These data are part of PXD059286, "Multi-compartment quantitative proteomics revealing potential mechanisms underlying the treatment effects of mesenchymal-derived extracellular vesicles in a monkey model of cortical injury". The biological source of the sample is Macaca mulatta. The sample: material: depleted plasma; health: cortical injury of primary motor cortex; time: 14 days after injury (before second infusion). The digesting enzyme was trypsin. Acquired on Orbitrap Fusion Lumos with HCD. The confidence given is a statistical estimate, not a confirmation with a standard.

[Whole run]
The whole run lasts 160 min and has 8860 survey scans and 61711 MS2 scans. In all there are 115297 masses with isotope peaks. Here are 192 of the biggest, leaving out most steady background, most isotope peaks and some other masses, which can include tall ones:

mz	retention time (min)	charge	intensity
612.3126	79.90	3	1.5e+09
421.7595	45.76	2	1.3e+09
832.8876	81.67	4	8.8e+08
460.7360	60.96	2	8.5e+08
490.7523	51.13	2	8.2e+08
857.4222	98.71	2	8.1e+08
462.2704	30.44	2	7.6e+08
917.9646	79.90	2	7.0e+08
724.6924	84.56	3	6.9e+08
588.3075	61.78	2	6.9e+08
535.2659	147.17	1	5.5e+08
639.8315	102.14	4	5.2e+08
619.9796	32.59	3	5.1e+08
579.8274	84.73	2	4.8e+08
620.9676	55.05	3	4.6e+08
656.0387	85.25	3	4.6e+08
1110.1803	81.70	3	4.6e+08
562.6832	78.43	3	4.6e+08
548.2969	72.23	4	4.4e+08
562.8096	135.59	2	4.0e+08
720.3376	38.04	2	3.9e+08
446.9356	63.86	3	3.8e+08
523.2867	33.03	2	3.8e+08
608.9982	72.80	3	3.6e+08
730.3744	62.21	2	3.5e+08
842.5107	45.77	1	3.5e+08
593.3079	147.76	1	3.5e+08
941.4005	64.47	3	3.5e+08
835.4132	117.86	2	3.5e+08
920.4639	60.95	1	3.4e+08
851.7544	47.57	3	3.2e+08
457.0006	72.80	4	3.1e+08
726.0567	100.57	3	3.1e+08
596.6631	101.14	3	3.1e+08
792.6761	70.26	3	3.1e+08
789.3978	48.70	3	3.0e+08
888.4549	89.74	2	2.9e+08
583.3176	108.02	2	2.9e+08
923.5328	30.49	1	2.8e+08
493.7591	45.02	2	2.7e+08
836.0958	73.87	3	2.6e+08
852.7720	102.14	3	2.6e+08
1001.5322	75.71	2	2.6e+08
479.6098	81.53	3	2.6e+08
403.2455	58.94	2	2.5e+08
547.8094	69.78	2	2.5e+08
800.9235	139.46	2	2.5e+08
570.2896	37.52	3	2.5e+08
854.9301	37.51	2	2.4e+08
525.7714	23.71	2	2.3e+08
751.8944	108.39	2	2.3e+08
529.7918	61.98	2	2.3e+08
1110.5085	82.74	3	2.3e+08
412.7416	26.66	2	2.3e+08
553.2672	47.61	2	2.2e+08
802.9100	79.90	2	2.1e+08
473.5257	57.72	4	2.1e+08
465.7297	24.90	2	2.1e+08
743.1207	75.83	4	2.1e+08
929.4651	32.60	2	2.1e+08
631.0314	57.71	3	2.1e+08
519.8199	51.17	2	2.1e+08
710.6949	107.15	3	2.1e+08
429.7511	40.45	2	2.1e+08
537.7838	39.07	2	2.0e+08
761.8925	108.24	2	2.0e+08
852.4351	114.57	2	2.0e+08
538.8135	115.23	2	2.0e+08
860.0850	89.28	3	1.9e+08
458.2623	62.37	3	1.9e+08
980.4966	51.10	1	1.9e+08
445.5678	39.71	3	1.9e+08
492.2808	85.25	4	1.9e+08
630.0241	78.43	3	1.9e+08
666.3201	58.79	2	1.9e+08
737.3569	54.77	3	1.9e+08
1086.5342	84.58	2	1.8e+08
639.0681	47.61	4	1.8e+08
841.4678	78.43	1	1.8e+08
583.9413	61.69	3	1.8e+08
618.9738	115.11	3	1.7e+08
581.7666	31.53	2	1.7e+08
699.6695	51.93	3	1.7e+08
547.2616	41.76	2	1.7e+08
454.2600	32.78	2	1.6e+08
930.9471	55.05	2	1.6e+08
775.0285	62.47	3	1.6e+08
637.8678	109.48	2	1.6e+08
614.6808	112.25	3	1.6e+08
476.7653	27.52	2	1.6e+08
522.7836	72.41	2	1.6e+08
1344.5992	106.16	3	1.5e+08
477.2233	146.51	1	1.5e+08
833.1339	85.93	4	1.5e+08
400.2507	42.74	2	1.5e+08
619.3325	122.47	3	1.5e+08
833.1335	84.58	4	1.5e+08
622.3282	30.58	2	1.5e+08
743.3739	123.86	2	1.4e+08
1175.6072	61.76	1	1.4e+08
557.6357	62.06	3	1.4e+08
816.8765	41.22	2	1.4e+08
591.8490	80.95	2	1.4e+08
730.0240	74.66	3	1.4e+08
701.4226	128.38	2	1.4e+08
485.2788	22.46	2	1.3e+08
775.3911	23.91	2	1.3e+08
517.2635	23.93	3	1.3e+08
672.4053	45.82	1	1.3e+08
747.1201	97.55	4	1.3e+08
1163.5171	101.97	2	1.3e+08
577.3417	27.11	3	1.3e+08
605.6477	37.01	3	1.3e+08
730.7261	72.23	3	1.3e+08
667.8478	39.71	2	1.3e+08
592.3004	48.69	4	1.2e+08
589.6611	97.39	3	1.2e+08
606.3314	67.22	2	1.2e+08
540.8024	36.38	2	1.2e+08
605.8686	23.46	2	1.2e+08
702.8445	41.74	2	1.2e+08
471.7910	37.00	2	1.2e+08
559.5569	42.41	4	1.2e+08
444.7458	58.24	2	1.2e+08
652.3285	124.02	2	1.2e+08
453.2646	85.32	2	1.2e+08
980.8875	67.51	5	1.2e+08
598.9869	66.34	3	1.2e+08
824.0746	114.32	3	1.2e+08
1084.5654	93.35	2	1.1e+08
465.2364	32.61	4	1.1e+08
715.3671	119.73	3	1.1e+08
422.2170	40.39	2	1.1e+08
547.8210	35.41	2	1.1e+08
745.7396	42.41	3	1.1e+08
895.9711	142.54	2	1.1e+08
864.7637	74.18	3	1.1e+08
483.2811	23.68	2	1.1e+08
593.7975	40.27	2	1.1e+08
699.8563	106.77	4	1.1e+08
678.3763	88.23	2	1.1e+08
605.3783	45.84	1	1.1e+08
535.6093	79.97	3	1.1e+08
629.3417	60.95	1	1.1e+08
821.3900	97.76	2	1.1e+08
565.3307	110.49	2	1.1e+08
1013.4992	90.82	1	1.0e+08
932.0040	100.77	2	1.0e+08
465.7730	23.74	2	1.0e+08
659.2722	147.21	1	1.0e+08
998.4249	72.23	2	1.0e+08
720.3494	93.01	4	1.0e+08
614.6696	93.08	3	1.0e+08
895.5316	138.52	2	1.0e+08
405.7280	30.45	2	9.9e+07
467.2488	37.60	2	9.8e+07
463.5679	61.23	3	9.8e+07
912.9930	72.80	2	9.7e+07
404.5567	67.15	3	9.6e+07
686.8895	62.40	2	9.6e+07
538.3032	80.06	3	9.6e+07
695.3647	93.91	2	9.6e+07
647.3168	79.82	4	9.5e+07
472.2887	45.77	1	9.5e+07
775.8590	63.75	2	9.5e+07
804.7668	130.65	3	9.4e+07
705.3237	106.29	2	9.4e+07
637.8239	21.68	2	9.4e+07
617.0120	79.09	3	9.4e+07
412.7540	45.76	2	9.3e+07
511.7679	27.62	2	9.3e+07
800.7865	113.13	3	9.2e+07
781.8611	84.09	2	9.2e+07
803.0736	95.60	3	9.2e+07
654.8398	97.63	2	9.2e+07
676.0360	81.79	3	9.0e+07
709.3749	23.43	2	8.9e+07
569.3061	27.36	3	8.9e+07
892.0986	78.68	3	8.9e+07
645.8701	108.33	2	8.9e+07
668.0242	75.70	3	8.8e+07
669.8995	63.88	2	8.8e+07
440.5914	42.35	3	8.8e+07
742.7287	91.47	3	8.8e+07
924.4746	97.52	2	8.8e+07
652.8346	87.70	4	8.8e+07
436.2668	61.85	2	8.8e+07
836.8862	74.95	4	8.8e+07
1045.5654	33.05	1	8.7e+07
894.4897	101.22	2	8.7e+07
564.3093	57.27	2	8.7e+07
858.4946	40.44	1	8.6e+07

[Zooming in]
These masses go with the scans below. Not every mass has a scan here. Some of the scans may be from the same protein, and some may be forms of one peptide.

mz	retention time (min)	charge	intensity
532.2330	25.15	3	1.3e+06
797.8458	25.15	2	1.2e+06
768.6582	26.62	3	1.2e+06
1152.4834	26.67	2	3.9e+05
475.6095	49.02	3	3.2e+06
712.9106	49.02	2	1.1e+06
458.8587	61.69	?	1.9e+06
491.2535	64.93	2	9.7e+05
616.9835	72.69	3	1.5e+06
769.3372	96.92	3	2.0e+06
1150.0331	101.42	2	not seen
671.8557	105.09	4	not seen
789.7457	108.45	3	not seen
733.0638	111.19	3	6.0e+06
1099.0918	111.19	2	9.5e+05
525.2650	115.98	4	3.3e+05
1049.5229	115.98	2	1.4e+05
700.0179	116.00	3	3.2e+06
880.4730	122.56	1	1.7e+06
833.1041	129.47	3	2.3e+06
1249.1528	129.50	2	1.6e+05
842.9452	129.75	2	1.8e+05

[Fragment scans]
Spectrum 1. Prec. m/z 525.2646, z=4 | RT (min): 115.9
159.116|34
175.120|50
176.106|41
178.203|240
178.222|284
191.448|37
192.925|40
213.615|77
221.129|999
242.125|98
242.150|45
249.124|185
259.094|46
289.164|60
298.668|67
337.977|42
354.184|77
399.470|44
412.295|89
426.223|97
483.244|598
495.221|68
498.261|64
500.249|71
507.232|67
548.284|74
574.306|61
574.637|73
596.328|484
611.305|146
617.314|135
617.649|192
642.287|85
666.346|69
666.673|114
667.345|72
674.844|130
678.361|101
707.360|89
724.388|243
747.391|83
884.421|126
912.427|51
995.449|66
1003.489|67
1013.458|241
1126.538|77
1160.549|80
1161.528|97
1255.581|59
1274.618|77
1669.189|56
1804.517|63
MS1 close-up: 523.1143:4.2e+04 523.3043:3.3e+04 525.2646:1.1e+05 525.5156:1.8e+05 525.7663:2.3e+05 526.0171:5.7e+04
Likeliest peptide: TFEDLHFLEELQLGHNR (0.99)
Labelled peaks: y1 (175.120) | y3^2 (213.615) | a2 (221.129) | y4^2 (242.125) | int. LQ (242.150) | b2 (249.124) | int. EE (259.094) | y2 (289.164) | y5^2 (298.668) | y6-17^2 (354.184) | y3 (426.223) | y4 (483.244) | int. EDLH (495.221) | y12^3 (498.261) | y9^2 (548.284) | y14^3 (574.306) | y14^3 isotope (574.637) | y5 (596.328) | y15^3 (617.314) | y15^3 isotope (617.649) | y11^2 (678.361) | y6-17 (707.360) | y6 (724.388) | b8 (1003.489)

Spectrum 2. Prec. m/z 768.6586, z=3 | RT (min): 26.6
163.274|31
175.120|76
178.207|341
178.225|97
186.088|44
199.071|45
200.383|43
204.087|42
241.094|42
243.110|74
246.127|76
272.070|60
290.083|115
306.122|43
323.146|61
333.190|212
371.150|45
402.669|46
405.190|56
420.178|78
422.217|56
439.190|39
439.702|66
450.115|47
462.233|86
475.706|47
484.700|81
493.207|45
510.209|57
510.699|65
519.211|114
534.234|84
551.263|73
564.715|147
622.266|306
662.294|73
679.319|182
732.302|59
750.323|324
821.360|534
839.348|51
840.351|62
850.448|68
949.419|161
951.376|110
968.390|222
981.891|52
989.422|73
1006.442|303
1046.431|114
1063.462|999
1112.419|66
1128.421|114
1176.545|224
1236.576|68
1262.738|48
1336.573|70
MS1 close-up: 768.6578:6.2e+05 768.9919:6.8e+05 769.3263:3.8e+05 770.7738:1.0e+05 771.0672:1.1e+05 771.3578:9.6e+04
Likeliest peptide: QGHVEQC(cam)EC(cam)LGGQAQC(cam)EGTR (0.99)
Labelled peaks: y1 (175.120) | b2 (186.088) | int. GGQ (243.110) | int. C(cam)E-18 (272.070) | int. C(cam)E (290.083) | b3-17 (306.122) | b3 (323.146) | y3 (333.190) | y7-17^2 (402.669) | b4-17 (405.190) | b7^2 (420.178) | b4 (422.217) | int. C(cam)EC(cam) (450.115) | y4 (462.233) | b8^2 (484.700) | b5-17 (534.234) | b5 (551.263) | b9^2 (564.715) | y5 (622.266) | b6-17 (662.294) | b6 (679.319) | y6 (750.323) | y7 (821.360) | b7 (839.348) | y8 (949.419) | b8 (968.390) | y9-17 (989.422) | y9 (1006.442) | y10-17 (1046.431) | y10 (1063.462) | b9 (1128.421) | y11 (1176.545) | y12 (1336.573)

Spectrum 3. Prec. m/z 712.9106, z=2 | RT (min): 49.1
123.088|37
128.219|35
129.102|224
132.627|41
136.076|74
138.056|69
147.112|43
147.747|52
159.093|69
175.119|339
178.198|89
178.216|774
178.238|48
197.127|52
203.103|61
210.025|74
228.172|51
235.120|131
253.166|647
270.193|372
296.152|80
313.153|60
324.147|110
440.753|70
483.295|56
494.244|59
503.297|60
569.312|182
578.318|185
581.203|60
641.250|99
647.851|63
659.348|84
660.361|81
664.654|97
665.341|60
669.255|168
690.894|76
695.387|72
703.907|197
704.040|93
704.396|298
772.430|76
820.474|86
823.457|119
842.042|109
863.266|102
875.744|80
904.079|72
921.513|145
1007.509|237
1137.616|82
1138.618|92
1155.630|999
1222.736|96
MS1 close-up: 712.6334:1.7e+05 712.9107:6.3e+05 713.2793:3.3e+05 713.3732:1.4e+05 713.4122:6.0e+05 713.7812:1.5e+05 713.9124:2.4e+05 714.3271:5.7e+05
Likeliest peptide: IRPHTFAGLSGLR (0.99)
Labelled peaks: y1 (175.119) | int. PH (235.120) | b2-17 (253.166) | b2 (270.193) | b11^2 (569.312) | y11^2 (578.318) | y12-17^2 (647.851) | p-18^2 (703.907) | p-17^2 (704.396) | y8 (820.474) | b7 (823.457) | y9 (921.513) | b11 (1137.616) | b11 isotope (1138.618) | y11 (1155.630)

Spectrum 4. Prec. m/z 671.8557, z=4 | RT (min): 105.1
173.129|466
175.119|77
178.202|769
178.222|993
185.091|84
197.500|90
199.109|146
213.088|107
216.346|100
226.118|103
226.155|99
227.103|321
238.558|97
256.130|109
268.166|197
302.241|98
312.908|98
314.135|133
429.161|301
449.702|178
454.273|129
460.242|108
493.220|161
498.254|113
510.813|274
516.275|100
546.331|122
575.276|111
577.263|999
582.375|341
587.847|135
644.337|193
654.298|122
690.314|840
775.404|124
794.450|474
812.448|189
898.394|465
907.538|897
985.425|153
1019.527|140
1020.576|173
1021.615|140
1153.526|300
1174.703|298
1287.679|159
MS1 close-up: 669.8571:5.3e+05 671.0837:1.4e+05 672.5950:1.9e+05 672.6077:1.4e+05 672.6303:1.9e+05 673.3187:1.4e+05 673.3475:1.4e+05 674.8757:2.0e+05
Likeliest peptide: RIQLAPDILATLPEPASPGHQSC(cam)GR (0.90)
Labelled peaks: y1 (175.119) | int. SP (185.091) | int. PE-28 (199.109) | int. PD (213.088) | int. PE (227.103) | int. PAS (256.130) | y8^2 (449.702) | b8^2 (454.273) | y9^2 (493.220) | b9^2 (510.813) | b10^2 (546.331) | y11^2 (577.263) | b5 (582.375) | b11-18^2 (587.847) | y13^2 (690.314) | b7 (794.450) | y8 (898.394) | b8 (907.538) | y9 (985.425) | y11 (1153.526) | b11-18 (1174.703)

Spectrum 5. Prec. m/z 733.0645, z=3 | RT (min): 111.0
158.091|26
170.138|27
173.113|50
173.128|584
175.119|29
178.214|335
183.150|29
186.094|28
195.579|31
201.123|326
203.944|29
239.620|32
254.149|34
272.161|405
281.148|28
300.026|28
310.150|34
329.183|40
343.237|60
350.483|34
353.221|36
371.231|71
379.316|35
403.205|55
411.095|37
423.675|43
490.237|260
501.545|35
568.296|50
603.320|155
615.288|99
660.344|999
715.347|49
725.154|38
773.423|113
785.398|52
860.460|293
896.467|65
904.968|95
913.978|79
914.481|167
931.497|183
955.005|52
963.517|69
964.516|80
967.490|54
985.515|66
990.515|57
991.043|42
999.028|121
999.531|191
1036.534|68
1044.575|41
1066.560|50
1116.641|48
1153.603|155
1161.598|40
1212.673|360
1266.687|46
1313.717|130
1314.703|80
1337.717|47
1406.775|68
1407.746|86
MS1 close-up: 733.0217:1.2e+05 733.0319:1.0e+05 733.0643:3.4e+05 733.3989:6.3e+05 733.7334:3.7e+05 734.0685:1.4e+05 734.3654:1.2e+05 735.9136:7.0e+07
Likeliest peptide: SLAVGTFAHTPALASLGLSNNR (0.99)
Labelled peaks: y1-17 (158.091) | a2 (173.128) | y1 (175.119) | b2 (201.123) | b3-18 (254.149) | b3 (272.161) | int. AHT (310.150) | int. AVGT (329.183) | b4-18 (353.221) | b4 (371.231) | y3 (403.205) | y4 (490.237) | b12-18^2 (568.296) | y5 (603.320) | y6 (660.344) | y7 (773.423) | y8 (860.460) | y18-18^2 (904.968) | y18^2 (913.978) | y18^2 isotope (914.481) | y9 (931.497) | b20^2 (955.005) | y19^2 (963.517) | b10-18 (967.490) | b10 (985.515) | y20-17^2 (990.515) | y20^2 (999.028) | y20^2 isotope (999.531) | y10 (1044.575) | b12 (1153.603) | y12 (1212.673) | b13 (1266.687) | y13 (1313.717) | b14 (1337.717)

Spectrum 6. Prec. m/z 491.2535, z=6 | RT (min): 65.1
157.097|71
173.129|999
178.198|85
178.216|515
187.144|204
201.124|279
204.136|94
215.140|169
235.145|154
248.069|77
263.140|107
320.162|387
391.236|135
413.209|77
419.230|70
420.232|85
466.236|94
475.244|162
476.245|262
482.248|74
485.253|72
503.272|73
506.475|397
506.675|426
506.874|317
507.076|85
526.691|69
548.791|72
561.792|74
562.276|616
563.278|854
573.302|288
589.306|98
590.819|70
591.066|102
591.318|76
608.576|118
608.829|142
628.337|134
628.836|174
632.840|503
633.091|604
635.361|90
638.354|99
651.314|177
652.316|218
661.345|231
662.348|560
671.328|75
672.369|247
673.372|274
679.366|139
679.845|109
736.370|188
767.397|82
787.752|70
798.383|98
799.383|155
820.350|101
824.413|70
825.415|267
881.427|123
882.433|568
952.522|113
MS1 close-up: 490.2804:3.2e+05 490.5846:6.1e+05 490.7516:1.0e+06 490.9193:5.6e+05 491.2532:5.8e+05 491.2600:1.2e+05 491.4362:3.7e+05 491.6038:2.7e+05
Likeliest peptide: unknown
A peptide near this m/z would explain some peaks: VGYVSGWGR (2+), giving b2 (157.097) | b3 (320.162) | b4 (419.230) | y4 (475.244) | y5 (562.276) | b6 (563.278) | y6 (661.345) | y8 (881.427)

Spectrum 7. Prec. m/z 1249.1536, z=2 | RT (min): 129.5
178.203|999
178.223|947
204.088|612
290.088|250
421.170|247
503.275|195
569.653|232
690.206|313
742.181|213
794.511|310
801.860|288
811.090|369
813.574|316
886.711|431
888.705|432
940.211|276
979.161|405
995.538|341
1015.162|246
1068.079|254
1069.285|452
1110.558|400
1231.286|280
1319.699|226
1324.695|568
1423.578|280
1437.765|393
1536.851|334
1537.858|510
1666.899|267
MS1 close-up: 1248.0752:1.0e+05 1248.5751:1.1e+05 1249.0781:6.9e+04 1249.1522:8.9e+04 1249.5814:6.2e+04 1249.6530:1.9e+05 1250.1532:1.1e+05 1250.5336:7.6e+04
Likeliest peptide: SFEGLGQLEVLTLDHNQLQEVK (0.90)
Labelled peaks: b4 (421.170) | y4 (503.275) | y8 (995.538) | y9 (1110.558) | y11 (1324.695) | y12 (1437.765) | y13 (1536.851) | y13 isotope (1537.858)

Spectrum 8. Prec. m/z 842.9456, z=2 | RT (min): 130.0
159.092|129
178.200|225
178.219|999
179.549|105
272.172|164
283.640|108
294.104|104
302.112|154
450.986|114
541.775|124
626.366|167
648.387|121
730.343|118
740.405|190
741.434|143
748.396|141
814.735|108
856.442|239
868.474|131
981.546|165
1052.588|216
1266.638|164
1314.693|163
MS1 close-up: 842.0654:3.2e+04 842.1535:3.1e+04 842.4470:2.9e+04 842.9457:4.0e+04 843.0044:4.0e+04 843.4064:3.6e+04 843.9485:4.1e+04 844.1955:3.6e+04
Likeliest peptide: ALWDFALQNPSAVPR (0.99)
Labelled peaks: immonium W (159.092) | y2 (272.172) | y6 (626.366) | y7 (740.405) | y8 (868.474) | y9 (981.546) | y10 (1052.588) | y12 (1314.693)

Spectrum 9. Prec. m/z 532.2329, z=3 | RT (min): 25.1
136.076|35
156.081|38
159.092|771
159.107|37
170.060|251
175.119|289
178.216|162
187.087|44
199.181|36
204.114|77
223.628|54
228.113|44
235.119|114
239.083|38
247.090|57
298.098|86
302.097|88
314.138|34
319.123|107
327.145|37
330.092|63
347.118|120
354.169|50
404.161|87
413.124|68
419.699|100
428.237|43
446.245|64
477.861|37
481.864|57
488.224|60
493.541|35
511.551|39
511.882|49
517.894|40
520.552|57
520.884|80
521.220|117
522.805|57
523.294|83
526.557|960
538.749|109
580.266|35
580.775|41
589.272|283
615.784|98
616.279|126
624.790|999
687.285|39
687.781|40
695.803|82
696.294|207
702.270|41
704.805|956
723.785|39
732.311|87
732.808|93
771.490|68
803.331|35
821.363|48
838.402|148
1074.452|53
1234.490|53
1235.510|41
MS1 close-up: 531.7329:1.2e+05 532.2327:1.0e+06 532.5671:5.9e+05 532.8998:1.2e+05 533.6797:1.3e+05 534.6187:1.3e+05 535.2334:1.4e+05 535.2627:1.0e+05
Likeliest peptide: WC(cam)ATTHNYDRDR (0.99)
Labelled peaks: immonium Y (136.076) | immonium W (159.092) | y1 (175.119) | y3^2 (223.628) | a2 (319.123) | b2 (347.118) | y6^2 (419.699) | y3-18 (428.237) | y3 (446.245) | y7^2 (488.224) | p-17^3 (526.557) | y8^2 (538.749) | y9-18^2 (580.266) | y9^2 (589.272) | y10-18^2 (615.784) | y10-17^2 (616.279) | y10^2 (624.790) | y11-18^2 (695.803) | y11-17^2 (696.294) | b11-17^2 (702.270) | y11^2 (704.805)

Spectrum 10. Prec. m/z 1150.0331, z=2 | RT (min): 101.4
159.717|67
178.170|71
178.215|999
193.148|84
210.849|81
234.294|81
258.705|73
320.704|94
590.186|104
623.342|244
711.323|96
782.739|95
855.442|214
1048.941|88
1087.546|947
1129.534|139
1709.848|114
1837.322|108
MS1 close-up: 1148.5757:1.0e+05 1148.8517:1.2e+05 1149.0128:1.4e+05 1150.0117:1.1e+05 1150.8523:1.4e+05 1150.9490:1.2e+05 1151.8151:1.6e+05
Likeliest peptide: C(cam)ADDQPPSILDPPDQVQFEK (0.60)
Labelled peaks: b5 (590.186) | int. PPSILD (623.342) | y15^2 (855.442) | y9 (1087.546) | y15 (1709.848)

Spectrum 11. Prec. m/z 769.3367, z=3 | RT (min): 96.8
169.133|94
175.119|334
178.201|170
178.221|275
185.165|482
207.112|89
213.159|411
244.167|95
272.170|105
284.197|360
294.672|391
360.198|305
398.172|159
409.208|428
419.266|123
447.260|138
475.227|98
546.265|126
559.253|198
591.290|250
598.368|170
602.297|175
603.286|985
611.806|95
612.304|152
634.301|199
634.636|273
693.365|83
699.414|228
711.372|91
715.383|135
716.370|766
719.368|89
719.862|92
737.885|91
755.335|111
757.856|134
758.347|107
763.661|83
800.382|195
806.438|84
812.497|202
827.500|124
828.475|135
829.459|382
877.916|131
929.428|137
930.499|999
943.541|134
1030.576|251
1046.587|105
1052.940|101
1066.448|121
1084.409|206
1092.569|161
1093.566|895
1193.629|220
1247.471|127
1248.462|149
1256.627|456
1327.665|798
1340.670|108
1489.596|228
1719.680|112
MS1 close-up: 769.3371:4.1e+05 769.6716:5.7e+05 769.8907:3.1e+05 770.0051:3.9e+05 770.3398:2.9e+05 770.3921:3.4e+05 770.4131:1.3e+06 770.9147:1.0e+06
Likeliest peptide: C(pyrocam)FDETRYEYLEGGDRWAR (0.35)
Labelled peaks: y1 (175.119) | y4^2 (294.672) | y7^2 (409.208) | y10-17^2 (603.286) | y10^2 (611.806) | y15^3 (634.301) | y15^3 isotope (634.636) | y12^2 (757.856) | p-17^3 (763.661) | y7-17 (800.382) | y14-17^2 (877.916) | y8-17 (929.428) | b17^2 (1066.448) | b8 (1084.409) | b9 (1247.471) | b11 (1489.596)

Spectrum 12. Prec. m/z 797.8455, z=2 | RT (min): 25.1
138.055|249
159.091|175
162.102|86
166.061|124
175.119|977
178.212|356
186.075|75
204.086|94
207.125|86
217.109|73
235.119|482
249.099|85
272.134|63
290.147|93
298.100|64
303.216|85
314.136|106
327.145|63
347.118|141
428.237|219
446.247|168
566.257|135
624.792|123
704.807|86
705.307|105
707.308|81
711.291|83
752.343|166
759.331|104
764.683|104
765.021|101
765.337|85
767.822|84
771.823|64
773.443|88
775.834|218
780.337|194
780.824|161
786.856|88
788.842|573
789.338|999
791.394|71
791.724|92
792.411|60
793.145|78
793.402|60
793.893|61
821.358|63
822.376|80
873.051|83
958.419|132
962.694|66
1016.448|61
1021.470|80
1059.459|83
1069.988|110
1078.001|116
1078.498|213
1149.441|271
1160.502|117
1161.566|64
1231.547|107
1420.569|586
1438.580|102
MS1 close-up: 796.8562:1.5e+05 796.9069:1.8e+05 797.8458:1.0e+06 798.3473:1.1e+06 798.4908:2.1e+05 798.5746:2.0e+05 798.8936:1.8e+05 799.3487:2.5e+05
Same neutral mass as scan 9, at another charge and at about the same time. Recurring here: scan 9's b2, y1, y3, y10^2 and y11^2.
Likeliest peptide: WC(cam)ATTHNYDRDR (0.90)
Labelled peaks: immonium W (159.091) | y1 (175.119) | y2-18 (272.134) | y2 (290.147) | b2 (347.118) | y3-18 (428.237) | y3 (446.247) | y10^2 (624.792) | y11^2 (704.807) | y11^2 isotope (705.307) | y5-17 (707.308) | p-18^2 (788.842) | p-17^2 (789.338) | y6-17 (821.358) | y7-17 (958.419) | y8-17 (1059.459) | b9 (1149.441) | y9-17 (1160.502) | y10-17 (1231.547) | b11 (1420.569)

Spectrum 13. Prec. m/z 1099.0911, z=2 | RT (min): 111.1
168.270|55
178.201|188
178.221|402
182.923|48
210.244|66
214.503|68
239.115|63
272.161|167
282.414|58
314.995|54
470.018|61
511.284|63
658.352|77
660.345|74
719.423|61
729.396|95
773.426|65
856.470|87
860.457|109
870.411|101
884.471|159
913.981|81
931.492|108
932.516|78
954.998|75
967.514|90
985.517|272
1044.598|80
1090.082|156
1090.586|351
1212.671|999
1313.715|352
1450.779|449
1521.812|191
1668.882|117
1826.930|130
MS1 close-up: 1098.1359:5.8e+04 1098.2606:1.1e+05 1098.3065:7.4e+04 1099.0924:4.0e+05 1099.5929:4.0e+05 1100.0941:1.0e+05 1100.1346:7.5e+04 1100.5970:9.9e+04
The same neutral mass as scan 5, in a different charge state and at about the same time. Shared peaks include that scan's b20^2, y6, y7, y8, y9, y12, y13 and y18^2.
Likeliest peptide: SLAVGTFAHTPALASLGLSNNR (0.99)
Labelled peaks: int. HT (239.115) | b3 (272.161) | b6-18 (511.284) | b7-18 (658.352) | y6 (660.345) | b8-18 (729.396) | y7 (773.426) | a9 (856.470) | y8 (860.457) | b9 (884.471) | y18^2 (913.981) | y9 (931.492) | b20^2 (954.998) | b10-18 (967.514) | b10 (985.517) | p-18^2 (1090.082) | p-17^2 (1090.586) | y12 (1212.671) | y13 (1313.715) | y14 (1450.779) | y15 (1521.812) | y16 (1668.882) | y18 (1826.930)

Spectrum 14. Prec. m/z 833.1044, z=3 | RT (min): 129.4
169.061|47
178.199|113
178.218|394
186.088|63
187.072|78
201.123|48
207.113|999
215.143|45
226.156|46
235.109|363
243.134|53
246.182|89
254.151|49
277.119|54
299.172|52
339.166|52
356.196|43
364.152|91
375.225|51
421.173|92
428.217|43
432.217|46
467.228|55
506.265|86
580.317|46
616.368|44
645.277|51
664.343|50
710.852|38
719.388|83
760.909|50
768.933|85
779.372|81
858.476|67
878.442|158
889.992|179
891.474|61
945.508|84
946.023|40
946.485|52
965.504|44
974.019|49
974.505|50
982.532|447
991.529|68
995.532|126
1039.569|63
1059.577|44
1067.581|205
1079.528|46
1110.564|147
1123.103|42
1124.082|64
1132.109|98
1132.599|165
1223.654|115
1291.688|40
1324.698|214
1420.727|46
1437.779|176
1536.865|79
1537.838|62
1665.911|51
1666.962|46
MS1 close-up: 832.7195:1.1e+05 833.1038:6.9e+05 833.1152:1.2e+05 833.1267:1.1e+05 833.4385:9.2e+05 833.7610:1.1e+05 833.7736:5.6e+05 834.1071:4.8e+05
Same neutral mass as scan 7, at another charge and at about the same time. Shared peaks include that scan's b4, y8, y9, y11, y12 and y13.
Likeliest peptide: SFEGLGQLEVLTLDHNQLQEVK (0.99)
Labelled peaks: int. EG-18 (169.061) | int. GQ (186.088) | int. EG (187.072) | a2 (207.113) | b2 (235.109) | int. LE (243.134) | y2 (246.182) | int. FE (277.119) | int. LGQ (299.172) | int. NQL (356.196) | b3 (364.152) | y3 (375.225) | b4 (421.173) | int. GQLE (428.217) | int. TLDH (467.228) | y5 (616.368) | y12^2 (719.388) | y13^2 (768.933) | y7 (858.476) | y15^2 (889.992) | y16-17^2 (945.508) | y17-17^2 (974.019) | y17^2 (982.532) | y8 (995.532) | y19^2 (1067.581) | y9 (1110.564) | y20-18^2 (1123.103) | y20^2 (1132.109) | y10 (1223.654) | y11 (1324.698) | y12-17 (1420.727) | y12 (1437.779) | y13 (1536.865) | y14 (1665.911)

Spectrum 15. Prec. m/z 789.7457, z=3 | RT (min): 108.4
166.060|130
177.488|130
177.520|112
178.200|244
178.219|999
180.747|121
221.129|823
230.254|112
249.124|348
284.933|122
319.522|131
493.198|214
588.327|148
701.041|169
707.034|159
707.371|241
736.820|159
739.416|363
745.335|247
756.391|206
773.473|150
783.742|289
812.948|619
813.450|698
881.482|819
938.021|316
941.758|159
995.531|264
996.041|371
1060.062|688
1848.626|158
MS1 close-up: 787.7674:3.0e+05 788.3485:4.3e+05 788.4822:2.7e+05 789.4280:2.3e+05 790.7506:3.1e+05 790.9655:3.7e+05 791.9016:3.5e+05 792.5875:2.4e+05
Likeliest peptide: TFEDLHFLEELQLGHNRIR (0.90)
Labelled peaks: a2 (221.129) | b2 (249.124) | b4 (493.198) | y12^2 (739.416) | p-18^3 (783.742) | y13^2 (812.948) | y13^2 isotope (813.450) | y14^2 (881.482) | y15^2 (938.021) | y16^2 (995.531) | y16^2 isotope (996.041) | y17^2 (1060.062)

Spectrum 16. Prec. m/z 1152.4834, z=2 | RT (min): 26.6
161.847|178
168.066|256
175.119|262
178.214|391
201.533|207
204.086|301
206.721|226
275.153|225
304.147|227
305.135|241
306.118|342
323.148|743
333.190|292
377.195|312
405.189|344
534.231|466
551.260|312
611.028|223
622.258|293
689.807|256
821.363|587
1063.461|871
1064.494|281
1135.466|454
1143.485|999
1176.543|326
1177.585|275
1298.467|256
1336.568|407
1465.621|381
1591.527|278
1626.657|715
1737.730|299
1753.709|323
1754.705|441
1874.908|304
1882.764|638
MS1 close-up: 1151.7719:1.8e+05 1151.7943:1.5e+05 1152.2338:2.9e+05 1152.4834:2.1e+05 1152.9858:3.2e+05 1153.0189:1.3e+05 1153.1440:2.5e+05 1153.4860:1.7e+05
The same neutral mass as scan 2, at another charge and at about the same time. Shared peaks include that scan's b5, y1, y3, y5, y7, y10, y11 and y12.
Likeliest peptide: QGHVEQC(cam)EC(cam)LGGQAQC(cam)EGTR (0.99)
Labelled peaks: y1 (175.119) | b3-18 (305.135) | b3-17 (306.118) | b3 (323.148) | y3 (333.190) | b4-17 (405.189) | b5-17 (534.231) | b5 (551.260) | y5 (622.258) | y7 (821.363) | y10 (1063.461) | p-18^2 (1143.485) | y11 (1176.543) | y12 (1336.568) | y13 (1465.621) | y15 (1753.709) | y15 isotope (1754.705) | y16 (1882.764)

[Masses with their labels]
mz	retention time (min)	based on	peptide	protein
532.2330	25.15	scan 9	WC(cam)ATTHNYDRDR	HGFAC
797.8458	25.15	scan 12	WC(cam)ATTHNYDRDR	HGFAC
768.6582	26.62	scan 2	QGHVEQC(cam)EC(cam)LGGQAQC(cam)EGTR	HGFAC
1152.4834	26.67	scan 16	QGHVEQC(cam)EC(cam)LGGQAQC(cam)EGTR	HGFAC
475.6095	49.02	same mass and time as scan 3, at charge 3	IRPHTFAGLSGLR	IGFALS
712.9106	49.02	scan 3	IRPHTFAGLSGLR	IGFALS
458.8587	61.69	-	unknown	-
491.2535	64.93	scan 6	unknown	-
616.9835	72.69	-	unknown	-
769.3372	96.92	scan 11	C(pyrocam)FDETRYEYLEGGDRWAR (only a guess)	HGFAC, if the peptide is right
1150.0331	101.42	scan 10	C(cam)ADDQPPSILDPPDQVQFEK (uncertain)	MST1, if the peptide is right
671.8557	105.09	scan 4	RIQLAPDILATLPEPASPGHQSC(cam)GR	HGFAC
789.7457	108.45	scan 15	TFEDLHFLEELQLGHNRIR	IGFALS
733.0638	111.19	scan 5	SLAVGTFAHTPALASLGLSNNR	IGFALS
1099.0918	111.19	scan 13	SLAVGTFAHTPALASLGLSNNR	IGFALS
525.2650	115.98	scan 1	TFEDLHFLEELQLGHNR	IGFALS
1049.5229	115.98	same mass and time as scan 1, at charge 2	TFEDLHFLEELQLGHNR	IGFALS
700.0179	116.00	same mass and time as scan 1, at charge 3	TFEDLHFLEELQLGHNR	IGFALS
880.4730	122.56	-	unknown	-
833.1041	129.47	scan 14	SFEGLGQLEVLTLDHNQLQEVK	IGFALS
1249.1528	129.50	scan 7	SFEGLGQLEVLTLDHNQLQEVK	IGFALS
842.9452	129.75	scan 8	ALWDFALQNPSAVPR	IGFALS

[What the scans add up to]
- Scans 1, 3, 5, 7, 8, 13, 14 and 15: 6 peptides of Insulin-like growth factor-binding protein complex acid labile subunit (IGFALS, F6Y7Q4). These scans cover residues 134-155, 307-325, 331-352, 399-411 and 544-558 of its 603 residues.
- Scans 2, 4, 9, 12 and 16: 3 peptides of Hepatocyte growth factor activator serine protease (HGFAC, A0A5F7ZAV1). These scans cover residues 127-138, 217-236 and 367-391 of its 650 residues. Scan 11 may belong here too.